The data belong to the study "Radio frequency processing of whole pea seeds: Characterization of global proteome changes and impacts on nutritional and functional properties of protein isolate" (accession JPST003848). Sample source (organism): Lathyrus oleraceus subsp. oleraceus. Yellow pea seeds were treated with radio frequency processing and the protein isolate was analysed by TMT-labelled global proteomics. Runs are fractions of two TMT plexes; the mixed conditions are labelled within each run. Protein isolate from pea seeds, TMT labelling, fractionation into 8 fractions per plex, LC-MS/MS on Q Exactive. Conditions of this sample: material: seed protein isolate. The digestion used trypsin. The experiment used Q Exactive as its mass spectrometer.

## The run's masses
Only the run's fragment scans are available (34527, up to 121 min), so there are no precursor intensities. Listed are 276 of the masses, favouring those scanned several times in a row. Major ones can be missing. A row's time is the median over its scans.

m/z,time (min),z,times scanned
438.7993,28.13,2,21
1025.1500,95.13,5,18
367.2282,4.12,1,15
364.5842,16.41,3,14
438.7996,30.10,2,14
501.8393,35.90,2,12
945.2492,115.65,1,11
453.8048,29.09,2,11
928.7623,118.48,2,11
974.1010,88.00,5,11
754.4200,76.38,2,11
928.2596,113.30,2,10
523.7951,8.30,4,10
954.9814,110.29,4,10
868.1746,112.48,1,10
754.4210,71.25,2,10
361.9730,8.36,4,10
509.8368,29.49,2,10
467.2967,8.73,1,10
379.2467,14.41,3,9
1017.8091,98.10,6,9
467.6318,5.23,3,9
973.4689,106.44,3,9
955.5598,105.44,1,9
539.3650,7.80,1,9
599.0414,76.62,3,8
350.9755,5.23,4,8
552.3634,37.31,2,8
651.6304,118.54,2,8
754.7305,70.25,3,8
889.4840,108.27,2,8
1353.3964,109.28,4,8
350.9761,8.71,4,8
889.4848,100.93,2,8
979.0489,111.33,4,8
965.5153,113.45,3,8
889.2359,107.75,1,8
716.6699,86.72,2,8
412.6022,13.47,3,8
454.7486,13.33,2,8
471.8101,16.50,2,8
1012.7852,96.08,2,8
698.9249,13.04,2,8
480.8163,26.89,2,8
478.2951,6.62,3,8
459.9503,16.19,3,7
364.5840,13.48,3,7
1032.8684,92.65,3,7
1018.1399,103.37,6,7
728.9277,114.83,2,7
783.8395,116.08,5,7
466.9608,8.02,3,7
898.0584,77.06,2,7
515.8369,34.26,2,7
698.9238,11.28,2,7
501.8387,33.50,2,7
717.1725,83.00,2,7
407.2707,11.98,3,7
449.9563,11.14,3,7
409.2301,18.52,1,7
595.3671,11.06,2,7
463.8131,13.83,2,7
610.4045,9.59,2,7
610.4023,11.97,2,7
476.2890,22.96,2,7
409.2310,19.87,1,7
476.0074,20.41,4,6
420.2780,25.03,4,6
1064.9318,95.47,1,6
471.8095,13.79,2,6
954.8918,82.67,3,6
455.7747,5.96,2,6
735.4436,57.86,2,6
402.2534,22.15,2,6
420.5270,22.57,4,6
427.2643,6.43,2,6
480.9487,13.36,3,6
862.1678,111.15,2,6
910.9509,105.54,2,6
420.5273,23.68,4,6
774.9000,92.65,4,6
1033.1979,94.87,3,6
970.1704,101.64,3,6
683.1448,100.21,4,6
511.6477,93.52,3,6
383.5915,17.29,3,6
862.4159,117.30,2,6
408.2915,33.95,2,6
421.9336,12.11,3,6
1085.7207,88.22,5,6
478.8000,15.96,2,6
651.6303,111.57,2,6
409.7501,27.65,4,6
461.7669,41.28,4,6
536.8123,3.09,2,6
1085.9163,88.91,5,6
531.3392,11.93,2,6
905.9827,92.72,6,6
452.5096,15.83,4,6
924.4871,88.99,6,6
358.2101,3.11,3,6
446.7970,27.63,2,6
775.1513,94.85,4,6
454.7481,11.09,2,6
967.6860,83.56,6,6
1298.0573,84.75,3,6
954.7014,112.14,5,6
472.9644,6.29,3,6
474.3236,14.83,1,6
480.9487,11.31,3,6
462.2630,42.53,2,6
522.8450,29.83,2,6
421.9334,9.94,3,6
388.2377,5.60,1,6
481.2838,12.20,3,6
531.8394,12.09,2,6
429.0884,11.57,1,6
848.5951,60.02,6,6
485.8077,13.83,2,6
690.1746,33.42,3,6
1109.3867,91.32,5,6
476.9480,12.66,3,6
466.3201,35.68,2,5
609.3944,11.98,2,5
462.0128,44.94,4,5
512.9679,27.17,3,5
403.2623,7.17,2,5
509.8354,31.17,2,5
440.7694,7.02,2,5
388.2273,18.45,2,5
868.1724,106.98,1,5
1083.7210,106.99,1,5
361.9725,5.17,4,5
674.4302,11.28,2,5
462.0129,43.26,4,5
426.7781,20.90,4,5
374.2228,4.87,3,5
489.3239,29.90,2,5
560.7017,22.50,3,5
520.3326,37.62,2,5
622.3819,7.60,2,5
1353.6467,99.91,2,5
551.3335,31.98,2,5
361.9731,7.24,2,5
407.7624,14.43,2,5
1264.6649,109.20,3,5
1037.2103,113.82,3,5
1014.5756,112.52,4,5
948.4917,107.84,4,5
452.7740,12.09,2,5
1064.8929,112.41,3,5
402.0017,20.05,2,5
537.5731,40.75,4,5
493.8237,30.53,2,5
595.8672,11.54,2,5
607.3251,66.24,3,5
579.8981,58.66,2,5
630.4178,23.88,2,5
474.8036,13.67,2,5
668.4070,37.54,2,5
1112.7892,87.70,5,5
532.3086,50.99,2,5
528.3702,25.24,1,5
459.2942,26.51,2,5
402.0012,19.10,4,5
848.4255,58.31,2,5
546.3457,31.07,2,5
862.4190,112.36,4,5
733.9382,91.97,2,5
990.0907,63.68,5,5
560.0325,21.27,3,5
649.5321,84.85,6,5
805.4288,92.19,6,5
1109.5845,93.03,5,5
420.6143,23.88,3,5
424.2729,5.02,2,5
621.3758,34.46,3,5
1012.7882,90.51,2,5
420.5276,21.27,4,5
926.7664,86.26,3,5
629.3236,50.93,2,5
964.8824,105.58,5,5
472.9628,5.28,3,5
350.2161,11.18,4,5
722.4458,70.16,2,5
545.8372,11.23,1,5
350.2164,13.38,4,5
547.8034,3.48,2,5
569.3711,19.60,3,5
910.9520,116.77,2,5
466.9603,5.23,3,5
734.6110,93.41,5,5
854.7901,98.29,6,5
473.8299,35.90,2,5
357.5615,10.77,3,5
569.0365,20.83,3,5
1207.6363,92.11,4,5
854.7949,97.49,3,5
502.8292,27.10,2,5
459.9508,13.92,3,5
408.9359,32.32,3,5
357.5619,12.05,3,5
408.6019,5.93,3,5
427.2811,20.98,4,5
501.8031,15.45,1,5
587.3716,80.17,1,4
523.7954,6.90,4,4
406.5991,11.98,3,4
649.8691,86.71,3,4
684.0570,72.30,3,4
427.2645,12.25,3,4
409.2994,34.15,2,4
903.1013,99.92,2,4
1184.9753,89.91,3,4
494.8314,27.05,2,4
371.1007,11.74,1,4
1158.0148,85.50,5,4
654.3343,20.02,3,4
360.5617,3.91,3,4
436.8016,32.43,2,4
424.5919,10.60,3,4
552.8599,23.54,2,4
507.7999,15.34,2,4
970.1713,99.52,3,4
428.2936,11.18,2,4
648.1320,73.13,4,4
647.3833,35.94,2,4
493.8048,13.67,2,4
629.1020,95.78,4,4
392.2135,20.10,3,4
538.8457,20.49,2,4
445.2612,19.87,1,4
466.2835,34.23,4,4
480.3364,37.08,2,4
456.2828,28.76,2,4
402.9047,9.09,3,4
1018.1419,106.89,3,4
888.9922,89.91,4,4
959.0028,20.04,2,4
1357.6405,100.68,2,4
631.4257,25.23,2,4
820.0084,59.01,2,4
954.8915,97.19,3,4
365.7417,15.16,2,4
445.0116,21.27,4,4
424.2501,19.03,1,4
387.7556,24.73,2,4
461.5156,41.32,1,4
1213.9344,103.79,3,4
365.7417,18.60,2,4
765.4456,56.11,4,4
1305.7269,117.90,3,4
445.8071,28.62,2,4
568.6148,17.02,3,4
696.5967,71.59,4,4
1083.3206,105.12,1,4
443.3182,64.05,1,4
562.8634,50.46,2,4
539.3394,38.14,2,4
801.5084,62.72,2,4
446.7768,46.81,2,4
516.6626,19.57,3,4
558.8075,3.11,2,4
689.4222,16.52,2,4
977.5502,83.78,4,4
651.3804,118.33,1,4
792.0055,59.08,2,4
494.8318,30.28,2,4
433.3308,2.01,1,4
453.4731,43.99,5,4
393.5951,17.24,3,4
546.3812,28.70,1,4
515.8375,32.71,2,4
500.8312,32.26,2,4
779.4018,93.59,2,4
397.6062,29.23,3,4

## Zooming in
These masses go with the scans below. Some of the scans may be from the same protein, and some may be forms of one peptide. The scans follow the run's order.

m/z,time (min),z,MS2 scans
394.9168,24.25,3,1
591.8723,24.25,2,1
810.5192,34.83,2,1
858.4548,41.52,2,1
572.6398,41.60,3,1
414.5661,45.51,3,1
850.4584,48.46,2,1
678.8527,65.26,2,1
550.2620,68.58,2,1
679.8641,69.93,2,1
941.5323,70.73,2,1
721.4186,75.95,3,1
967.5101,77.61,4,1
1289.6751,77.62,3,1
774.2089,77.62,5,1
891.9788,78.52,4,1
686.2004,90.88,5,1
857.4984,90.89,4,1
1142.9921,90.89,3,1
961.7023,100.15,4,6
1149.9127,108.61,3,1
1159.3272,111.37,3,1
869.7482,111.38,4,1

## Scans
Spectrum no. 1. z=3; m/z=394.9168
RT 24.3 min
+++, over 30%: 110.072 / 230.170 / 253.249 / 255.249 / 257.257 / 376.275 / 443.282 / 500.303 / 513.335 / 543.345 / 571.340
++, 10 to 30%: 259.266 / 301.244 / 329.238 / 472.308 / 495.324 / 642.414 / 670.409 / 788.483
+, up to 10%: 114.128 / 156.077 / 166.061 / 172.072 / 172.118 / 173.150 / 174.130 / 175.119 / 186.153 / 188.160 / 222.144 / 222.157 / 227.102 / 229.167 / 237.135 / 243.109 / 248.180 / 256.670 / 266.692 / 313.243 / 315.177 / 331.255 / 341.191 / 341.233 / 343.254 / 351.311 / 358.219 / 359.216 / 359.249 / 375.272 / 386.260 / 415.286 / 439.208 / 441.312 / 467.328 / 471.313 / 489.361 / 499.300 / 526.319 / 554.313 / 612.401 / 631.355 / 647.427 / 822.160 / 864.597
Identified fragments:
376.275,y1 +K[TMT6plex]
513.335,y2 +H
612.401,y3 +V
329.238,b1 +[TMT6plex]-V
443.282,b2 +N
500.303,b3 +G
571.340,b4 +A
670.409,b5 +V
359.249,y1-NH3
495.324,y2-H2O
554.313,b4-NH3
301.244,a1
415.286,a2
472.308,a3
543.345,a4
642.414,a5
172.072,int(NG)
237.135,int(VH)
243.109,int(NGA)
110.072,immonium H
230.170,tag ion
Ranked matches:
* [TMT6plex]-VNGAVHK[TMT6plex]: 99%

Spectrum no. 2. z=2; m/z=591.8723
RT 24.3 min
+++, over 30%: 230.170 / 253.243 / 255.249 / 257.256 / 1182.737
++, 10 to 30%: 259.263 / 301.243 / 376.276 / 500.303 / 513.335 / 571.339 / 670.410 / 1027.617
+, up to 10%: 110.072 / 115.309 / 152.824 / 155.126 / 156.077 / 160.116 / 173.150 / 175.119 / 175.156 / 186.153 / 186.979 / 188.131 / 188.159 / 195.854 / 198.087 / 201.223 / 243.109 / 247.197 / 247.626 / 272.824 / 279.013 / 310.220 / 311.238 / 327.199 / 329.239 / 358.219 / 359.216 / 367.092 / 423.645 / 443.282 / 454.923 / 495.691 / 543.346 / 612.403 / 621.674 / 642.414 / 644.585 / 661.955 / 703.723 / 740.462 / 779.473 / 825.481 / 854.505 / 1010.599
The same neutral mass as scan 1, in a different charge state and at about the same time. Recurring here: scan 1's b1, b2, b3, b4, b5, y1, y2 and y3.
Identified fragments:
376.276,y1 +K[TMT6plex]
513.335,y2 +H
612.403,y3 +V
740.462,y5 +GA
854.505,y6 +N
329.239,b1 +[TMT6plex]-V
443.282,b2 +N
500.303,b3 +G
571.339,b4 +A
670.410,b5 +V
301.243,a1
543.346,a4
642.414,a5
1182.737,precursor
243.109,int(NGA)
110.072,immonium H
230.170,tag ion
Ranked matches:
* [TMT6plex]-VNGAVHK[TMT6plex]: 99%

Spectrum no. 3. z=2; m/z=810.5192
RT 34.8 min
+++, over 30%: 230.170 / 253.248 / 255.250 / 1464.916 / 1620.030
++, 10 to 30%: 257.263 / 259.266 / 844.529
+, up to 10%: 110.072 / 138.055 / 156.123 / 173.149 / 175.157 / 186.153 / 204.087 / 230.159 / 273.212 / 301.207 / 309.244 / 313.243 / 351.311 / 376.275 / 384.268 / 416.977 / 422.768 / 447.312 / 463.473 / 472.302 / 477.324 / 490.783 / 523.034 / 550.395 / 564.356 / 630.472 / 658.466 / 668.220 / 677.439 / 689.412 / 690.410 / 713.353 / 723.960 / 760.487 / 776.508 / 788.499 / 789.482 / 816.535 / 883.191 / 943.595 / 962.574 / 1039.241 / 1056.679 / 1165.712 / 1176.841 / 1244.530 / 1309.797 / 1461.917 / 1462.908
Identified fragments:
376.275,y1 +K[TMT6plex]
477.324,y2 +T
564.356,y3 +S
677.439,y4 +I
776.508,y5 +V
962.574,y7 +GE
301.207,b1 +[TMT6plex]-A
658.466,b2 +K[TMT6plex]
844.529,b4 +GE
422.768,b4++
943.595,b5 +V
472.302,b5++
1056.679,b6 +I
273.212,a1
630.472,a2
816.535,a4
1620.030,precursor
230.170,tag ion
Ranked matches:
* [TMT6plex]-AK[TMT6plex]GEVISTK[TMT6plex]: 90%

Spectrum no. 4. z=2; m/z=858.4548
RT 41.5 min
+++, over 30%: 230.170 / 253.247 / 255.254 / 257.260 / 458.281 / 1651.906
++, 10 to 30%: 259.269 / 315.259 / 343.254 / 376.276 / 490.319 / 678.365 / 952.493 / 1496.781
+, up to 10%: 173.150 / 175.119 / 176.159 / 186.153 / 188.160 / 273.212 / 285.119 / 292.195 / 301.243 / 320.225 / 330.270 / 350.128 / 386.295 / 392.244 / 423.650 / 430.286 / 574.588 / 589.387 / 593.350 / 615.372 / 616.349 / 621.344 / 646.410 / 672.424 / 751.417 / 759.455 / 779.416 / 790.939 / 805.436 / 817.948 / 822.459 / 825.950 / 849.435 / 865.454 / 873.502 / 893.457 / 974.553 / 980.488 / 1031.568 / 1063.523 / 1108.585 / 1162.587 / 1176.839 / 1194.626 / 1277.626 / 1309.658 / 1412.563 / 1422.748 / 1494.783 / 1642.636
Identified fragments:
376.276,y1 +K[TMT6plex]
490.319,y2 +N
589.387,y3 +V
343.254,b1 +[TMT6plex]-I
458.281,b2 +D
621.344,b3 +Y
678.365,b4 +G
779.416,b5 +T
893.457,b6 +N
980.488,b7 +S
672.424,y4-CH4SO
759.455,y5-CH4SO
805.436,y5-H2O
873.502,y6-CH4SO
974.553,y7-CH4SO
1031.568,y8-CH4SO
1194.626,y9-CH4SO
1309.658,y10-CH4SO
1063.523,b8-CH4SO
1162.587,b9-CH4SO
315.259,a1
430.286,a2
593.350,a3
751.417,a5
952.493,a7
230.170,tag ion
Ranked matches:
* [TMT6plex]-IDYGTNSM[Oxidation]VNK[TMT6plex]: 99%

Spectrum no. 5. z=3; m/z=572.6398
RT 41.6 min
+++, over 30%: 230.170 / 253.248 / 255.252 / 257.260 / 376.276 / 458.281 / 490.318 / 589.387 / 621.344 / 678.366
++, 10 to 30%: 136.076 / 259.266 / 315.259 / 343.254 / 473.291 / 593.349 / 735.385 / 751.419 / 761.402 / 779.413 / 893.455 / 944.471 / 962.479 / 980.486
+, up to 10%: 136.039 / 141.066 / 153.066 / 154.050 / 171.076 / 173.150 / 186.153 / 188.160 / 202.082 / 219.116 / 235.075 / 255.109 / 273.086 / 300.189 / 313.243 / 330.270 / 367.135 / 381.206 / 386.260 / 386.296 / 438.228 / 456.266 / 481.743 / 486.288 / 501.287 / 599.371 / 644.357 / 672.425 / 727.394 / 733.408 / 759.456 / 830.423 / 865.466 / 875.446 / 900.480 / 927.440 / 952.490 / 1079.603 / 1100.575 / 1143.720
Same neutral mass as scan 4, in a different charge state and at about the same time. Shared peaks include scan 4's b3, b4, b5, b6, b7, y1, y2 and y3.
Identified fragments:
376.276,y1 +K[TMT6plex]
490.318,y2 +N
589.387,y3 +V
343.254,b1 +[TMT6plex]-I
458.281,b2 +D
621.344,b3 +Y
678.366,b4 +G
779.413,b5 +T
893.455,b6 +N
980.486,b7 +S
473.291,y2-NH3
672.425,y4-CH4SO
759.456,y5-CH4SO
761.402,b5-H2O
875.446,b6-H2O
962.479,b7-H2O
315.259,a1
593.349,a3
751.419,a5
865.466,a6
952.490,a7
202.082,int(NS)
235.075,int(SM[Oxidation])
136.076,immonium Y
230.170,tag ion
Ranked matches:
* [TMT6plex]-IDYGTNSM[Oxidation]VNK[TMT6plex]: 99%

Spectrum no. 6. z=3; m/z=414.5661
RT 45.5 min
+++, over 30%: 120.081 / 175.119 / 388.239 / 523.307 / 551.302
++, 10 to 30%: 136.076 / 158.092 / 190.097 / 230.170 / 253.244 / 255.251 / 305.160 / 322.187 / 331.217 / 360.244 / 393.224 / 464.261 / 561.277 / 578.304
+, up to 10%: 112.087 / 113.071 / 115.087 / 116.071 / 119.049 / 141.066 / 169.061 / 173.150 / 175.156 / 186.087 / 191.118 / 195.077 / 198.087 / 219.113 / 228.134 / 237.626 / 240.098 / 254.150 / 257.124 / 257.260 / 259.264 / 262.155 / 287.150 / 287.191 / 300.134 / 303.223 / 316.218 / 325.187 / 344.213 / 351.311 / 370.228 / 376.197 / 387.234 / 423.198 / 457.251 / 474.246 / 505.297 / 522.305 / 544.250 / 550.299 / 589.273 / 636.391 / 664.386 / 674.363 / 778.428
Identified fragments:
175.119,y1 +R
322.187,y2 +F
393.224,y3 +A
464.261,y4 +A
578.304,y5 +N
331.217,b1 +[TMT6plex]-T
388.239,b2 +G
551.302,b3 +Y
664.386,b4 +I
778.428,b5 +N
158.092,y1-NH3
305.160,y2-NH3
376.197,y3-NH3
561.277,y5-NH3
674.363,y6-NH3
370.228,b2-H2O
303.223,a1
360.244,a2
523.307,a3
636.391,a4
186.087,int(NA)
191.118,int(AF-CO)
219.113,int(AF)
228.134,int(IN)
257.124,int(NAA)
112.087,immonium R-NH3
120.081,immonium F
136.076,immonium Y
230.170,tag ion
Ranked matches:
* [TMT6plex]-TGYINAAFR: 99%

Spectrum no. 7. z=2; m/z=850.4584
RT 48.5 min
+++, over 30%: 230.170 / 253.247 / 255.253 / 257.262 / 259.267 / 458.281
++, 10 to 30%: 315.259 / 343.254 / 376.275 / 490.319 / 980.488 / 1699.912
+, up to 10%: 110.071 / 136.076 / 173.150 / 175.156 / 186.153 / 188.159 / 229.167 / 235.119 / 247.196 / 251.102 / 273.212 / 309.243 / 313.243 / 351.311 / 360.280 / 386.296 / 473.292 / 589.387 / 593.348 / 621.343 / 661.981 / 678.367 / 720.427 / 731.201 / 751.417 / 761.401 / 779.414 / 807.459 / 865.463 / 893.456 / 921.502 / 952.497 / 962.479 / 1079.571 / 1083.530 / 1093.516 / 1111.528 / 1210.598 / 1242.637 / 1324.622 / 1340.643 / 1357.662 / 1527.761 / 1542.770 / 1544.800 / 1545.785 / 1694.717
Relative to scan 4, the neutral mass is about 15.99 Da lighter. Recurring here: that scan's b3, b4, b5, b6, b7, y1, y2 and y3.
Identified fragments:
376.275,y1 +K[TMT6plex]
490.319,y2 +N
589.387,y3 +V
720.427,y4 +M
807.459,y5 +S
921.502,y6 +N
1079.571,y8 +GT
1242.637,y9 +Y
1357.662,y10 +D
343.254,b1 +[TMT6plex]-I
458.281,b2 +D
621.343,b3 +Y
678.367,b4 +G
779.414,b5 +T
893.456,b6 +N
980.488,b7 +S
1111.528,b8 +M
1210.598,b9 +V
473.292,y2-NH3
1340.643,y10-NH3
761.401,b5-H2O
962.479,b7-H2O
1093.516,b8-H2O
315.259,a1
593.348,a3
751.417,a5
865.463,a6
952.497,a7
1083.530,a8
1699.912,precursor
136.076,immonium Y
230.170,tag ion
Ranked matches:
* [TMT6plex]-IDYGTNSMVNK[TMT6plex]: 99%

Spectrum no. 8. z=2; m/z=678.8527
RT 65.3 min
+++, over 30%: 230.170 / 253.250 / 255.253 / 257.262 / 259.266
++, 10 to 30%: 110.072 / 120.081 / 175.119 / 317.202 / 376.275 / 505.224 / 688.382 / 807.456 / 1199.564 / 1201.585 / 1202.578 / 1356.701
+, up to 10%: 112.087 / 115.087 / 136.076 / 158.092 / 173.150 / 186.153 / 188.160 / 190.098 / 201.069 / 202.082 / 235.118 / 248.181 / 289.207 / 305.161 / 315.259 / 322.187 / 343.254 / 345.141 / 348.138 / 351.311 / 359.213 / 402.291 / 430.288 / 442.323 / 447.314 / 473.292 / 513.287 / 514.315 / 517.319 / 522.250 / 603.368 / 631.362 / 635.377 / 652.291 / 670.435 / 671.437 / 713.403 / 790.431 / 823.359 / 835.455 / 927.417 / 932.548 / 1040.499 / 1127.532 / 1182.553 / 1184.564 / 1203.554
Identified fragments:
175.119,y1 +R
322.187,y2 +F
522.250,y4 +PC
927.417,y8
1040.499,y9 +I
317.202,b1 +[+229.1629]-S
430.288,b2 +I
517.319,b3 +S
631.362,b4 +N
688.382,b5 +G
835.455,b6 +F
158.092,y1-NH3
305.161,y2-NH3
505.224,y4-NH3
652.291,y5-NH3
823.359,y7-NH3
289.207,a1
402.291,a2
603.368,a4
807.456,a6
1356.701,precursor
348.138,int(FPC)
112.087,immonium R-NH3
120.081,immonium F
230.170,tag ion
Ranked matches:
* [+229.1629]-SISNGFPCFR: 90%

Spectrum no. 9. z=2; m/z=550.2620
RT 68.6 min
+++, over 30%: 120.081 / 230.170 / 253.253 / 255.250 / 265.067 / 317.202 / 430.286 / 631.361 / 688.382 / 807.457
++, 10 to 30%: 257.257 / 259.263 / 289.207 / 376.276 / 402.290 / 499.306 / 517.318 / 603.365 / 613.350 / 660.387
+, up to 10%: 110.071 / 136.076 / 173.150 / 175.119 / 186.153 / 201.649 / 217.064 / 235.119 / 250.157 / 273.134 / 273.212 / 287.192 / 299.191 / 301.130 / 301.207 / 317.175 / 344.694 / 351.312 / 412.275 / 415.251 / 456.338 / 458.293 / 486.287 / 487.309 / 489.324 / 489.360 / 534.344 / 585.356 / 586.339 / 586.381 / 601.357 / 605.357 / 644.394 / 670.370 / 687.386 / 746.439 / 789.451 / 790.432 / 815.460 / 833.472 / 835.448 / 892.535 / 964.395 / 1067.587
Relative to scan 8, the neutral mass is about 257.18 Da lighter. The peaks in common include scan 8's b1, b2, b3, b4, b5 and b6. Shifted by that mass: that scan's y4 to 265.067 (y2 here).
Identified fragments:
265.067,y2 +PC[+45.9877]
317.202,b1 +[+229.1629]-S
430.286,b2 +I
517.318,b3 +S
631.361,b4 +N
688.382,b5 +G
835.448,b6 +F
412.275,b2-H2O
499.306,b3-H2O
613.350,b4-H2O
670.370,b5-H2O
289.207,a1
402.290,a2
489.324,a3
603.365,a4
660.387,a5
807.457,a6
120.081,immonium F
230.170,tag ion
Ranked matches:
* [+229.1629]-SISNGFPC[+45.9877]: 80%
* anything else: 20%

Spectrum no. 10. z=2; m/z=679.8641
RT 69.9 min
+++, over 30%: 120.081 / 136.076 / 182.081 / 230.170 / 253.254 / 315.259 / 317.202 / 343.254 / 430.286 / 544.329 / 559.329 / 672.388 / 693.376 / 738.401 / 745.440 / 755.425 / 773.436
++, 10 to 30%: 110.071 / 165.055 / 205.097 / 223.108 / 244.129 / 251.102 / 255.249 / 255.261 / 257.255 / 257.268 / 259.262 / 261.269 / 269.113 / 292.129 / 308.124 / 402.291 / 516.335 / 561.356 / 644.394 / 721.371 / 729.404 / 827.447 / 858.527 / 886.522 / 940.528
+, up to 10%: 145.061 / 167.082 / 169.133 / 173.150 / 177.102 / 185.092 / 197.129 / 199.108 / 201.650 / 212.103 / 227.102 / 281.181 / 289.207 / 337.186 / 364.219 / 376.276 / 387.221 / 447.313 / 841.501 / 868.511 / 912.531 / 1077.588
Identified fragments:
182.081,y1 +Y
269.113,y2 +S
317.202,b1 +[TMT6plex]-S
430.286,b2 +L
544.329,b3 +N
672.388,b4 +Q
773.436,b5 +T
886.522,b6 +I
251.102,y2-H2O
308.124,y3-H2O
755.425,b5-H2O
868.511,b6-H2O
289.207,a1
402.291,a2
516.335,a3
644.394,a4
745.440,a5
858.527,a6
145.061,int(GS)
177.102,int(FG-CO)
205.097,int(FG)
292.129,int(FGS)
120.081,immonium F
136.076,immonium Y
230.170,tag ion
Ranked matches:
* [TMT6plex]-SLNQTIFGSY: 99%

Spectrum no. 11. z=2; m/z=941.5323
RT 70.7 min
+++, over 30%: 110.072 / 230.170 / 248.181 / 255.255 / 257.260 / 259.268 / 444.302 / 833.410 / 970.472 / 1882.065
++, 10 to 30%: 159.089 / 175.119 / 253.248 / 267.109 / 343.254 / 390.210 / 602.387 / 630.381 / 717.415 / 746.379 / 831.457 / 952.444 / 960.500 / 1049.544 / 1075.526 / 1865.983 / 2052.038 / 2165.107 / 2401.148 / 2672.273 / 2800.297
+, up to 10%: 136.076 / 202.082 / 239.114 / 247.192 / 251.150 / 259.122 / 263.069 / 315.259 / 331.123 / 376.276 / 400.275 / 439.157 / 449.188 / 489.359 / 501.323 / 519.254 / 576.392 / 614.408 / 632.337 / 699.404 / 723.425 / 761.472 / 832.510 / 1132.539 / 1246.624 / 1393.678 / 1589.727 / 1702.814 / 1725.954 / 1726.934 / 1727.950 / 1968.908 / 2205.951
Identified fragments:
376.276,y1 +K[TMT6plex]
723.425,y4 +EAF
1049.544,y7 +PND
400.275,b2 +[TMT6plex]-GL
501.323,b3 +T
614.408,b4 +I
761.472,b5 +F
832.510,b6 +A
230.170,tag ion
Ranked matches:
* [TMT6plex]-GLTIFAPNDEAFK[TMT6plex] isolated at M+1: 80%
* anything else: 20%

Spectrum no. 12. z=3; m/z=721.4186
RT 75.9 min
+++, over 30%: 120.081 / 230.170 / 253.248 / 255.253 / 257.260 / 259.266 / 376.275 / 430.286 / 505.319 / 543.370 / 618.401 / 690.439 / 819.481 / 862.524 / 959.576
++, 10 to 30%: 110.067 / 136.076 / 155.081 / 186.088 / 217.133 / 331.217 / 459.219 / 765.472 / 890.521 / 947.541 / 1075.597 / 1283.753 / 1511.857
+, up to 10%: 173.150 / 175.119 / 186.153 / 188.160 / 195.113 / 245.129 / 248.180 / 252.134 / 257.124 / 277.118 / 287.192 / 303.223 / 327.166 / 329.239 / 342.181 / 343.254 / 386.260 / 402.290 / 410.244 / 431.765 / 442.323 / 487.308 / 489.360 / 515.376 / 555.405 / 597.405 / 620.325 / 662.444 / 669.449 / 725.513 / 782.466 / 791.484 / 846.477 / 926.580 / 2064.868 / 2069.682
Identified fragments:
376.275,y1 +K[TMT6plex]
505.319,y2 +E
618.401,y3 +L
765.472,y4 +F
862.524,y5 +P
431.765,y5++
959.576,y6 +P
331.217,b1 +[TMT6plex]-T
430.286,b2 +V
543.370,b3 +L
690.439,b4 +F
819.481,b5 +E
890.521,b6 +A
947.541,b7 +G
1075.597,b8 +Q
487.308,y2-H2O
303.223,a1
402.290,a2
515.376,a3
662.444,a4
791.484,a5
155.081,int(GP)
186.088,int(GQ)
195.113,int(PP)
217.133,int(PF-CO)
245.129,int(PF)
252.134,int(GPP)
257.124,int(AGQ)
277.118,int(FE)
342.181,int(PPF)
120.081,immonium F
230.170,tag ion
Ranked matches:
* [TMT6plex]-TVLFEAGQAGPPFLEK[TMT6plex]: 90%

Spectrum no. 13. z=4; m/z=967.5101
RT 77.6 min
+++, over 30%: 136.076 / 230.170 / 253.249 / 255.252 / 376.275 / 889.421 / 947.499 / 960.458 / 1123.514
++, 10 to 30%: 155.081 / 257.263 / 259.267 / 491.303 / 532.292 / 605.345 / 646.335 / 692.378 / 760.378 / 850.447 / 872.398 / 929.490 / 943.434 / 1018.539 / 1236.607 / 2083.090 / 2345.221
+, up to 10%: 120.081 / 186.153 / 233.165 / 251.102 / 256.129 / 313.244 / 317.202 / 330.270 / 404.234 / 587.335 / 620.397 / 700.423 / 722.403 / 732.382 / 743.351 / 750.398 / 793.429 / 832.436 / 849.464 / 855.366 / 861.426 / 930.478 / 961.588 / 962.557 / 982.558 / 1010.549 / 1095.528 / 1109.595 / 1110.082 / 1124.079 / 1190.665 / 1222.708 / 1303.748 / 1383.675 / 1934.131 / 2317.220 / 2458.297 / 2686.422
Identified fragments:
376.275,y1 +K[TMT6plex]
491.303,y2 +D
605.345,y3 +N
692.378,y4 +S
793.429,y5 +T
850.447,y6 +G
947.499,y7 +P
1018.539,y8 +A
317.202,b1 +[TMT6plex]-S
404.234,b2 +S
532.292,b3 +Q
646.335,b4 +N
760.378,b5 +N
889.421,b6 +E
960.458,b7 +A
1123.514,b8 +Y
1236.607,b9 +L
1383.675,b10 +F
2083.090,b14
2345.221,b16 +YV
2458.297,b17 +L
2686.422,b19 +LD
587.335,y3-H2O
832.436,y6-H2O
929.490,y7-H2O
930.478,y7-NH3
743.351,b5-NH3
872.398,b6-NH3
943.434,b7-NH3
732.382,a5
861.426,a6
1095.528,a8
2317.220,a16
155.081,int(PG)
256.129,int(PGT)
620.397,int(K[TMT6plex]YV)
700.423,int(INDK[TMT6plex])
750.398,int(NDK[TMT6plex]Y)
120.081,immonium F
136.076,immonium Y
230.170,tag ion
Ranked matches:
* [TMT6plex]-SSQNNEAYLFINDK[TMT6plex]YVLLDYAPGTSNDK[TMT6plex]: 99%

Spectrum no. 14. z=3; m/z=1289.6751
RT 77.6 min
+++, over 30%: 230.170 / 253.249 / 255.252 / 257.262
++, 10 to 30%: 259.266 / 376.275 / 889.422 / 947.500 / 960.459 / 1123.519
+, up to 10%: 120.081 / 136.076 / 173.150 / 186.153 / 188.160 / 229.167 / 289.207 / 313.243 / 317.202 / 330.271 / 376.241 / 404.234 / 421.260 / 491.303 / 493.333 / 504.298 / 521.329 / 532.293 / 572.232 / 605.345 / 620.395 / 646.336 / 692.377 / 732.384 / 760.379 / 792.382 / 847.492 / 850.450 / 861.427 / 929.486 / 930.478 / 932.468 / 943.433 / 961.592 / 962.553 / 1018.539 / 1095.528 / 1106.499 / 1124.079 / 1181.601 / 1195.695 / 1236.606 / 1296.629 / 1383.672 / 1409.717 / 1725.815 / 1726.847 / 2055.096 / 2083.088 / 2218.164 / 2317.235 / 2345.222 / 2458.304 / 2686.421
Same neutral mass as scan 13, at another charge and at about the same time. Recurring here: scan 13's b19, y1, y2, y3, y4, y6, y7 and y8.
Identified fragments:
376.275,y1 +K[TMT6plex]
491.303,y2 +D
605.345,y3 +N
692.377,y4 +S
850.450,y6 +GT
947.500,y7 +P
1018.539,y8 +A
1181.601,y9 +Y
1296.629,y10 +D
1409.717,y11 +L
317.202,b1 +[TMT6plex]-S
404.234,b2 +S
532.293,b3 +Q
646.336,b4 +N
760.379,b5 +N
889.422,b6 +E
960.459,b7 +A
1123.519,b8 +Y
1236.606,b9 +L
1383.672,b10 +F
1725.815,b13 +IND
2083.088,b14 +K[TMT6plex]
2345.222,b16 +YV
2458.304,b17 +L
2686.421,b19 +LD
929.486,y7-H2O
930.478,y7-NH3
943.433,b7-NH3
1106.499,b8-NH3
289.207,a1
376.241,a2
504.298,a3
732.384,a5
861.427,a6
932.468,a7
1095.528,a8
2055.096,a14
2317.235,a16
493.333,int(K[TMT6plex]Y-CO)
521.329,int(K[TMT6plex]Y)
572.232,int(PGTSND)
620.395,int(K[TMT6plex]YV)
120.081,immonium F
136.076,immonium Y
230.170,tag ion
Ranked matches:
* [TMT6plex]-SSQNNEAYLFINDK[TMT6plex]YVLLDYAPGTSNDK[TMT6plex]: 99%

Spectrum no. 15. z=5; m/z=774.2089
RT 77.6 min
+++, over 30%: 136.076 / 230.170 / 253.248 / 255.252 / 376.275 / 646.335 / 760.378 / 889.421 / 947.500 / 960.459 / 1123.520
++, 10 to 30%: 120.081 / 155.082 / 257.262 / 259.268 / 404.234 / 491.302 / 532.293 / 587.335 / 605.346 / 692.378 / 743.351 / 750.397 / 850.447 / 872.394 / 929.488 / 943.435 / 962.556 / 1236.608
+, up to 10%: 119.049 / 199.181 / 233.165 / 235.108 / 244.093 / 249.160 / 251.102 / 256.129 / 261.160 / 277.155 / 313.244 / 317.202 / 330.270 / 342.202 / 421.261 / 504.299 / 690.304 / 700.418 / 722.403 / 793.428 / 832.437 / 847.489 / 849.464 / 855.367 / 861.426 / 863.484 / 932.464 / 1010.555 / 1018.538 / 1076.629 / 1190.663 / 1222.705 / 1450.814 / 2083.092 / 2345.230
Same neutral mass as scan 13, in a different charge state and at about the same time. The peaks in common include scan 13's y1, y2, y3, y4, y5, y6, y7 and y8.
Identified fragments:
376.275,y1 +K[TMT6plex]
491.302,y2 +D
605.346,y3 +N
692.378,y4 +S
793.428,y5 +T
850.447,y6 +G
947.500,y7 +P
1018.538,y8 +A
317.202,b1 +[TMT6plex]-S
404.234,b2 +S
532.293,b3 +Q
646.335,b4 +N
760.378,b5 +N
889.421,b6 +E
960.459,b7 +A
1123.520,b8 +Y
1236.608,b9 +L
2083.092,b14
2345.230,b16 +YV
587.335,y3-H2O
832.437,y6-H2O
929.488,y7-H2O
743.351,b5-NH3
872.394,b6-NH3
943.435,b7-NH3
504.299,a3
861.426,a6
932.464,a7
155.082,int(PG)
233.165,int(LF-CO)
235.108,int(AY)
244.093,int(NE)
249.160,int(YL-CO)
256.129,int(PGT)
261.160,int(LF)
277.155,int(YL)
342.202,int(LLD)
700.418,int(INDK[TMT6plex])
750.397,int(NDK[TMT6plex]Y)
120.081,immonium F
136.076,immonium Y
230.170,tag ion
Ranked matches:
* [TMT6plex]-SSQNNEAYLFINDK[TMT6plex]YVLLDYAPGTSNDK[TMT6plex]: 99%

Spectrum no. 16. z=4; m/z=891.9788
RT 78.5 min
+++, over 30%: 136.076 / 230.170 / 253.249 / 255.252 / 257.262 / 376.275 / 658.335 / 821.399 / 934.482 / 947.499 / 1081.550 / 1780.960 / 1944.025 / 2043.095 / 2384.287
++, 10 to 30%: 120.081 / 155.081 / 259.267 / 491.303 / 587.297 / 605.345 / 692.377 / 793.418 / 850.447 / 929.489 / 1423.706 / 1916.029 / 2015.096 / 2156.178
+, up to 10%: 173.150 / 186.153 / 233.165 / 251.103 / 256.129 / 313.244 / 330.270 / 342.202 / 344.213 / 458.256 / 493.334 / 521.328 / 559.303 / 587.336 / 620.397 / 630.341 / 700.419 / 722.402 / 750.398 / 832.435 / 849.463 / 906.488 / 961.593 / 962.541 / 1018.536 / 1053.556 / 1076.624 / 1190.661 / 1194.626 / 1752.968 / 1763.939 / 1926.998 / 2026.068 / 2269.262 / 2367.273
Against scan 14, this peptide measures about 302.12 Da lighter. Shared peaks include that scan's y1, y2, y3, y4, y6, y7 and y8. Shifted by that mass: that scan's b4 to 344.213 (b1 here), b5 to 458.256 (b2 here), b6 to 587.297 (b3 here), b7 to 658.335 (b4 here), b8 to 821.399 (b5 here).
Identified fragments:
376.275,y1 +K[TMT6plex]
491.303,y2 +D
605.345,y3 +N
692.377,y4 +S
793.418,y5 +T
850.447,y6 +G
947.499,y7 +P
1018.536,y8 +A
344.213,b1 +[TMT6plex]-N
458.256,b2 +N
587.297,b3 +E
658.335,b4 +A
821.399,b5 +Y
934.482,b6 +L
1081.550,b7 +F
1194.626,b8 +I
1423.706,b10 +ND
1780.960,b11 +K[TMT6plex]
1944.025,b12 +Y
2043.095,b13 +V
2156.178,b14 +L
2269.262,b15 +L
2384.287,b16 +D
587.336,y3-H2O
832.435,y6-H2O
929.489,y7-H2O
1763.939,b11-NH3
1926.998,b12-NH3
2026.068,b13-NH3
2367.273,b16-NH3
559.303,a3
630.341,a4
906.488,a6
1053.556,a7
1752.968,a11
1916.029,a12
2015.096,a13
155.081,int(PG)
256.129,int(PGT)
342.202,int(LLD)
493.334,int(K[TMT6plex]Y-CO)
521.328,int(K[TMT6plex]Y)
620.397,int(K[TMT6plex]YV)
700.419,int(INDK[TMT6plex])
750.398,int(NDK[TMT6plex]Y)
120.081,immonium F
136.076,immonium Y
230.170,tag ion
Ranked matches:
* [TMT6plex]-NNEAYLFINDK[TMT6plex]YVLLDYAPGTSNDK[TMT6plex]: 99%

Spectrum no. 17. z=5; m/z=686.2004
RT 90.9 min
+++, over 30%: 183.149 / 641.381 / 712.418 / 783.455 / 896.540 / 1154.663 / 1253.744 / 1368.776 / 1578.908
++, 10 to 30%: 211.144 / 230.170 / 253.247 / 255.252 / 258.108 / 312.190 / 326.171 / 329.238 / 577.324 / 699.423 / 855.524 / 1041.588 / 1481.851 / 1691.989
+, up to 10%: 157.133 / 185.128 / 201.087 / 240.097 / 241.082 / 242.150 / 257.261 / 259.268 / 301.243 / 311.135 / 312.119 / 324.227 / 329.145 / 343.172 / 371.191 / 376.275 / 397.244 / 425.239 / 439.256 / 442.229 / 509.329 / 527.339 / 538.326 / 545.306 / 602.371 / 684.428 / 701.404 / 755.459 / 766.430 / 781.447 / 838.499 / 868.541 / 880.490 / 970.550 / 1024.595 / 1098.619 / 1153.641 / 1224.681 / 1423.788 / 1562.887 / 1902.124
Identified fragments:
376.275,y1 +K[TMT6plex]
602.371,y3 +PE
699.423,y4 +P
855.524,y5 +R
970.550,y6 +D
1041.588,y7 +A
1154.663,y8 +L
1253.744,y9 +V
1368.776,y10 +D
1481.851,y11 +L
1578.908,y12 +P
1691.989,y13 +L
1902.124,y15 +PI
329.238,b1 +[TMT6plex]-V
527.339,b3 +PT
641.381,b4 +N
712.418,b5 +A
783.455,b6 +A
896.540,b7 +L
1024.595,b8 +Q
1153.641,b9 +E
1224.681,b10 +A
838.499,y5-NH3
781.447,y12-NH3++
509.329,b3-H2O
766.430,b6-NH3
301.243,a1
684.428,a5
755.459,a6
868.541,a7
157.133,int(AL-CO)
183.149,int(PI-CO)
185.128,int(AL)
201.087,int(EA)
211.144,int(PI)
240.097,int(QE-H2O)
242.150,int(LQ)
258.108,int(QE)
311.135,int(QEA-H2O)
312.190,int(TPI)
324.227,int(PIL)
326.171,int(PLD)
329.145,int(QEA)
343.172,int(ADR)
371.191,int(LQE)
425.239,int(PLDV)
439.256,int(LPLD)
442.229,int(ALQE)
538.326,int(PLDVL)
230.170,tag ion
Ranked matches:
* [TMT6plex]-VPTNAALQEALSTPILPLDVLADRPPEK[TMT6plex]: 99%

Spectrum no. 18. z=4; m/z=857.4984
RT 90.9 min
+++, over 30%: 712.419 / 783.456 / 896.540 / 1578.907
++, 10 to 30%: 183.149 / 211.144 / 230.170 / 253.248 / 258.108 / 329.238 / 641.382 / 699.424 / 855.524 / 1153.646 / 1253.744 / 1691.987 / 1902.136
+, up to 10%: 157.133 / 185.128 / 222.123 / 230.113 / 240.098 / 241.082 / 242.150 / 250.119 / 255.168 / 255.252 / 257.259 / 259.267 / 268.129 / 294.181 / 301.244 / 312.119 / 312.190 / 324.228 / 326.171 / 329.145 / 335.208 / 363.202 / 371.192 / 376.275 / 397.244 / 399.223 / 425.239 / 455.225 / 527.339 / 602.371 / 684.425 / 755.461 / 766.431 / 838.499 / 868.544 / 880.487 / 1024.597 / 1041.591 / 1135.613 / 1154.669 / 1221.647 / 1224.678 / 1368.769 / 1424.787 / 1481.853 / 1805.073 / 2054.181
Same neutral mass as scan 17, in a different charge state and at about the same time. The peaks in common include scan 17's y7, y8, y9, y10, y11, y12, y13 and y15.
Identified fragments:
376.275,y1 +K[TMT6plex]
602.371,y3 +PE
699.424,y4 +P
855.524,y5 +R
1041.591,y7 +AD
1154.669,y8 +L
1253.744,y9 +V
1368.769,y10 +D
1481.853,y11 +L
1578.907,y12 +P
1691.987,y13 +L
1805.073,y14 +I
1902.136,y15 +P
329.238,b1 +[TMT6plex]-V
527.339,b3 +PT
641.382,b4 +N
712.419,b5 +A
783.456,b6 +A
896.540,b7 +L
1024.597,b8 +Q
1153.646,b9 +E
1224.678,b10 +A
1424.787,b12 +LS
838.499,y5-NH3
766.431,b6-NH3
301.244,a1
684.425,a5
755.461,a6
868.544,a7
157.133,int(AL-CO)
183.149,int(PI-CO)
185.128,int(AL)
211.144,int(PI)
230.113,int(QE-CO)
240.098,int(QE-H2O)
242.150,int(LQ)
258.108,int(QE)
294.181,int(TPI-H2O)
312.190,int(TPI)
324.228,int(PIL)
326.171,int(PLD)
329.145,int(QEA)
371.192,int(LQE)
399.223,int(LSTP)
425.239,int(PLDV)
455.225,int(PTNAA)
230.170,tag ion
Ranked matches:
* [TMT6plex]-VPTNAALQEALSTPILPLDVLADRPPEK[TMT6plex]: 99%

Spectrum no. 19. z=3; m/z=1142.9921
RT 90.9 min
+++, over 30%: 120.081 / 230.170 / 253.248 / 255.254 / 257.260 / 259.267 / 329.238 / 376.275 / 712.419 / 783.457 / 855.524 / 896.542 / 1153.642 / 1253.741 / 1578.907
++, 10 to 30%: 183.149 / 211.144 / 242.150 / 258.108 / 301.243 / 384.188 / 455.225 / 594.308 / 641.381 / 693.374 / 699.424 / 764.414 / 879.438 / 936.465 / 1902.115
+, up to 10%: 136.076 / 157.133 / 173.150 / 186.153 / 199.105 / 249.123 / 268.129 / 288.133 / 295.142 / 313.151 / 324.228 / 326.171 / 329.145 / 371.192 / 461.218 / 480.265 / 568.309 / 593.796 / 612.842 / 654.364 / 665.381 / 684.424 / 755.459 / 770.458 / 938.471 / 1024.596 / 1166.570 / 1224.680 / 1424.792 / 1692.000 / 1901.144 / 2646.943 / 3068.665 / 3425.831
Same neutral mass as scan 18, at another charge and at about the same time. Recurring here: that scan's b12, y1, y4, y5, y9, y12, y13 and y15.
Identified fragments:
376.275,y1 +K[TMT6plex]
699.424,y4 +PPE
855.524,y5 +R
1253.741,y9
1578.907,y12 +PLD
1692.000,y13 +L
1902.115,y15 +PI
329.238,b1 +[TMT6plex]-V
641.381,b4 +PTN
712.419,b5 +A
783.457,b6 +A
896.542,b7 +L
1024.596,b8 +Q
1153.642,b9 +E
1224.680,b10 +A
1424.792,b12 +LS
301.243,a1
684.424,a5
755.459,a6
183.149,int(PI-CO)
211.144,int(PI)
242.150,int(LQ)
258.108,int(QE)
295.142,int(PTN-H2O)
313.151,int(PTN)
324.228,int(PIL)
326.171,int(PLD)
329.145,int(QEA)
371.192,int(LQE)
384.188,int(PTNA)
455.225,int(PTNAA)
568.309,int(PTNAAL)
230.170,tag ion
Ranked matches:
* [TMT6plex]-VPTNAALQEALSTPILPLDVLADRPPEK[TMT6plex]: 99%

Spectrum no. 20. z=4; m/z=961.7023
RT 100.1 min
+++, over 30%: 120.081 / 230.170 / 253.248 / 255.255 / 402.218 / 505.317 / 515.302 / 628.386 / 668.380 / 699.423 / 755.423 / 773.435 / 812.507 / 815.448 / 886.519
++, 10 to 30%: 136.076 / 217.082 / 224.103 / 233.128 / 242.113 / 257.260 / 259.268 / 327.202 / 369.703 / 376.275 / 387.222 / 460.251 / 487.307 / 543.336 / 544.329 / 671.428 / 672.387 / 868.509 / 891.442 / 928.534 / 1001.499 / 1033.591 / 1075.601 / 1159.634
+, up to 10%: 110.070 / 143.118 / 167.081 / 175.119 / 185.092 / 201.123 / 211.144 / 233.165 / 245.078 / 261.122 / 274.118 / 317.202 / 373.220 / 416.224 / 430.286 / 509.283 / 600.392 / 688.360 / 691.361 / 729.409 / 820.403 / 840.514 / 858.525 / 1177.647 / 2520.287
Compared with scan 10, the neutral mass is about 2485.07 Da heavier. Recurring here: scan 10's b1, b2, b3, b4, b5 and b6.
Identified fragments:
376.275,y1 +K[+229.1629]
505.317,y2 +E
668.380,y3 +Y
815.448,y4 +F
928.534,y5 +I
1075.601,y6 +F
317.202,b1 +[+229.1629]-S
430.286,b2 +L
544.329,b3 +N
672.387,b4 +Q
773.435,b5 +T
886.519,b6 +I
1033.591,b7 +F
1177.647,b9 +GS
487.307,y2-H2O
755.423,b5-H2O
868.509,b6-H2O
1159.634,b9-H2O
858.525,a6
120.081,immonium F
136.076,immonium Y
230.170,tag ion
Ranked matches:
* [+229.1629]-SLNQTIFGSYGIDC[+45.9877]SFDTDNDEAFIFYEK[+229.1629]: 90%

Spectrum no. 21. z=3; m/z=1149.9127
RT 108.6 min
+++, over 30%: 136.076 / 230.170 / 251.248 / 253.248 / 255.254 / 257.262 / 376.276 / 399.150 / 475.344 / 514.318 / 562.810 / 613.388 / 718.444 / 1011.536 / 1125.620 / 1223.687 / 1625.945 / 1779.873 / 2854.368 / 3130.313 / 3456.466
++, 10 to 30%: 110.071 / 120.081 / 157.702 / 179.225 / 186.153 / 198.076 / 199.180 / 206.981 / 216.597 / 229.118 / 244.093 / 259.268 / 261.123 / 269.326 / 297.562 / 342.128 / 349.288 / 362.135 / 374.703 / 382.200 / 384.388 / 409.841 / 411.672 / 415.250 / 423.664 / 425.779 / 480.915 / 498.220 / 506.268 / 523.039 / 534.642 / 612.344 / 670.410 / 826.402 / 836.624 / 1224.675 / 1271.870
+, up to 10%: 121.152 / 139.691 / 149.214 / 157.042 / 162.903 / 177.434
Identified fragments:
376.276,y1 +K[+229.1629]
475.344,y2 +V
718.444,y4 +GW
415.250,b2 +[+229.1629]-GQ
514.318,b3 +V
613.388,b4 +V
670.410,b5 +G
1011.536,b8 +PED
1223.687,b10 +LV
244.093,int(ADG)
342.128,int(PED)
399.150,int(GPED)
136.076,immonium Y
230.170,tag ion
Ranked matches:
* [+229.1629]-GQVVGPEDLVYDTAMGLVYTGC[+45.9877]ADGWVK[+229.1629]: 90%

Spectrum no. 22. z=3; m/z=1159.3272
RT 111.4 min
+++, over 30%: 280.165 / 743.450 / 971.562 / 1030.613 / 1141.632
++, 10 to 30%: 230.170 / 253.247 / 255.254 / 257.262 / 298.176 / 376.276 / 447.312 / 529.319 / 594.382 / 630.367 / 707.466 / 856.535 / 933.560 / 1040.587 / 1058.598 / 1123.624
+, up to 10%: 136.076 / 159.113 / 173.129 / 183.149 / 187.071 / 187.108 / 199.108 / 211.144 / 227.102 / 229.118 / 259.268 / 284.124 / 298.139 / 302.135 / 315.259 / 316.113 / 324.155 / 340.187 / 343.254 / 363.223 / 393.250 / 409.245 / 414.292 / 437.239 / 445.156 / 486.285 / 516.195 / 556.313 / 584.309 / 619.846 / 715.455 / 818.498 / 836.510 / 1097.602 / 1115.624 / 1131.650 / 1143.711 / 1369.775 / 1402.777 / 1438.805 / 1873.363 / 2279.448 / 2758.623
Identified fragments:
376.276,y1 +K[TMT6plex]
447.312,y2 +A
594.382,y3 +F
707.466,y4 +L
836.510,y5 +E
933.560,y6 +P
1030.613,y7 +P
343.254,b1 +[TMT6plex]-I
414.292,b2 +A
529.319,b3 +D
630.367,b4 +T
743.450,b5 +I
856.535,b6 +L
971.562,b7 +D
1058.598,b8 +S
1369.775,b11 +TPL
818.498,y5-H2O
1040.587,b8-H2O
1141.632,b9-H2O
1438.805,b12-H2O
315.259,a1
715.455,a5
159.113,int(SV-CO)
183.149,int(PL-CO)
187.071,int(AD)
187.108,int(SV)
199.108,int(TP)
211.144,int(PL)
227.102,int(PE)
229.118,int(LD)
280.165,int(PLS-H2O)
284.124,int(SVD-H2O)
298.176,int(PLS)
302.135,int(SVD)
324.155,int(PPE)
340.187,int(PEL)
437.239,int(LPPE)
584.309,int(PPELF)
136.076,immonium Y
230.170,tag ion
Ranked matches:
* [TMT6plex]-IADTILDSTPLSIYSVDSVLLPPELFAK[TMT6plex]: 99%

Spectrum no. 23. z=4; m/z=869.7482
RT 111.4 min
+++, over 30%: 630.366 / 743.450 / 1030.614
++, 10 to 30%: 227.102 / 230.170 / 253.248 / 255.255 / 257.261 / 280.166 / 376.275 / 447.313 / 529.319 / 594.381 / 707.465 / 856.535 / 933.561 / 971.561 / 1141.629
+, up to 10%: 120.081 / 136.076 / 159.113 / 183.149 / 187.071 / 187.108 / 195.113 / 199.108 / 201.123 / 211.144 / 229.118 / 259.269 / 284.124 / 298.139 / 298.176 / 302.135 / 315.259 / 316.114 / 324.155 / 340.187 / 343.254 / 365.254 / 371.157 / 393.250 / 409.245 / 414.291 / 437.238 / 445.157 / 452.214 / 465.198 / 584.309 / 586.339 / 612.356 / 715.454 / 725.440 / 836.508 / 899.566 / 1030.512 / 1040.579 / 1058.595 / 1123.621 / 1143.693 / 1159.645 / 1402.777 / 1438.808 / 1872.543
The same neutral mass as scan 22, in a different charge state and at about the same time. Shared peaks include scan 22's b8, y1, y2, y3, y4, y5, y6 and y7.
Identified fragments:
376.275,y1 +K[TMT6plex]
447.313,y2 +A
594.381,y3 +F
707.465,y4 +L
836.508,y5 +E
933.561,y6 +P
1030.614,y7 +P
1143.693,y8 +L
343.254,b1 +[TMT6plex]-I
414.291,b2 +A
529.319,b3 +D
630.366,b4 +T
743.450,b5 +I
856.535,b6 +L
971.561,b7 +D
1058.595,b8 +S
1159.645,b9 +T
612.356,b4-H2O
725.440,b5-H2O
1040.579,b8-H2O
1141.629,b9-H2O
1438.808,b12-H2O
315.259,a1
715.454,a5
159.113,int(SV-CO)
183.149,int(PL-CO)
187.071,int(AD)
187.108,int(SV)
195.113,int(PP)
199.108,int(TP)
201.123,int(LS)
211.144,int(PL)
227.102,int(PE)
229.118,int(LD)
280.166,int(PLS-H2O)
284.124,int(SVD-H2O)
298.176,int(PLS)
302.135,int(SVD)
324.155,int(PPE)
340.187,int(PEL)
437.238,int(LPPE)
465.198,int(YSVD)
584.309,int(PPELF)
120.081,immonium F
136.076,immonium Y
230.170,tag ion
Ranked matches:
* [TMT6plex]-IADTILDSTPLSIYSVDSVLLPPELFAK[TMT6plex]: 99%

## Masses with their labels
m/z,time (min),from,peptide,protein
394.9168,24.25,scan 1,[TMT6plex]-VNGAVHK[TMT6plex],60S ribosomal protein L21-2 (A0A9D4XPN1)
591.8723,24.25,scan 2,[TMT6plex]-VNGAVHK[TMT6plex],60S ribosomal protein L21-2 (A0A9D4XPN1)
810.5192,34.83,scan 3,[TMT6plex]-AK[TMT6plex]GEVISTK[TMT6plex],60S ribosomal protein L21-2 (A0A9D4XPN1)
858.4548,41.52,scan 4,[TMT6plex]-IDYGTNSM[Oxidation]VNK[TMT6plex],a variant or close relative of Albumin-2 (P08688)
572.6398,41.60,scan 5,[TMT6plex]-IDYGTNSM[Oxidation]VNK[TMT6plex],a variant or close relative of Albumin-2 (P08688)
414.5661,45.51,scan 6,[TMT6plex]-TGYINAAFR,Albumin-2 (P08688)
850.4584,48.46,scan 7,[TMT6plex]-IDYGTNSMVNK[TMT6plex],a variant or close relative of Albumin-2 (P08688)
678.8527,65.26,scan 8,[+229.1629]-SISNGFPCFR,a variant or close relative of Albumin-2 (P08688)
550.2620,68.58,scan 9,[+229.1629]-SISNGFPC[+45.9877] (uncertain),"a variant or close relative of Albumin-2 (P08688), if the peptide is right"
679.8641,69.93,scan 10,[TMT6plex]-SLNQTIFGSY,a variant or close relative of Albumin-2 (P08688)
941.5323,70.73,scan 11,[TMT6plex]-GLTIFAPNDEAFK[TMT6plex] isolated at M+1 (uncertain),"Fasciclin-like arabinogalactan protein 10 (A0A9D4XWT6), if the peptide is right"
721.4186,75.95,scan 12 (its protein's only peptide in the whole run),[TMT6plex]-TVLFEAGQAGPPFLEK[TMT6plex],Phospholipase/carboxylesterase/thioesterase domain-containing protein (A0A9D4X4C1) (rests on one peptide)
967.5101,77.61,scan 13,[TMT6plex]-SSQNNEAYLFINDK[TMT6plex]YVLLDYAPGTSNDK[TMT6plex],Albumin-2 (P08688)
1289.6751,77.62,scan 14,[TMT6plex]-SSQNNEAYLFINDK[TMT6plex]YVLLDYAPGTSNDK[TMT6plex],Albumin-2 (P08688)
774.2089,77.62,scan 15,[TMT6plex]-SSQNNEAYLFINDK[TMT6plex]YVLLDYAPGTSNDK[TMT6plex],Albumin-2 (P08688)
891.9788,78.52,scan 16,[TMT6plex]-NNEAYLFINDK[TMT6plex]YVLLDYAPGTSNDK[TMT6plex],Albumin-2 (P08688)
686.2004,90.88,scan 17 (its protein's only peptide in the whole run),[TMT6plex]-VPTNAALQEALSTPILPLDVLADRPPEK[TMT6plex],Translocon-associated protein subunit beta (A0A9D4XV76) (rests on one peptide)
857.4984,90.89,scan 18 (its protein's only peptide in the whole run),[TMT6plex]-VPTNAALQEALSTPILPLDVLADRPPEK[TMT6plex],Translocon-associated protein subunit beta (A0A9D4XV76) (rests on one peptide)
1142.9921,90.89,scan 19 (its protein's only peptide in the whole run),[TMT6plex]-VPTNAALQEALSTPILPLDVLADRPPEK[TMT6plex],Translocon-associated protein subunit beta (A0A9D4XV76) (rests on one peptide)
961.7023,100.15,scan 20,[+229.1629]-SLNQTIFGSYGIDC[+45.9877]SFDTDNDEAFIFYEK[+229.1629],a variant or close relative of Albumin-2 (P08688)
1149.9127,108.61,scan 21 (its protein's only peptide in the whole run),[+229.1629]-GQVVGPEDLVYDTAMGLVYTGC[+45.9877]ADGWVK[+229.1629],Strictosidine synthase conserved region domain-containing protein (A0A9D4XEG1) (rests on one peptide)
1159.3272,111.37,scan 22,[TMT6plex]-IADTILDSTPLSIYSVDSVLLPPELFAK[TMT6plex],Fasciclin-like arabinogalactan protein 10 (A0A9D4XWT6)
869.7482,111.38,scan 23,[TMT6plex]-IADTILDSTPLSIYSVDSVLLPPELFAK[TMT6plex],Fasciclin-like arabinogalactan protein 10 (A0A9D4XWT6)

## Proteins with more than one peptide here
- Scans 1, 2 and 3: 2 peptides of 60S ribosomal protein L21-2 (KIW84_031083, A0A9D4XPN1). These scans cover residues 55-61 and 132-140 of its 175 residues.
- Scans 4, 5, 6, 7, 8, 10, 13, 14, 15, 16 and 20: 7 peptides of Albumin-2 (P08688) or of its close relatives. Scan 9 may belong here too.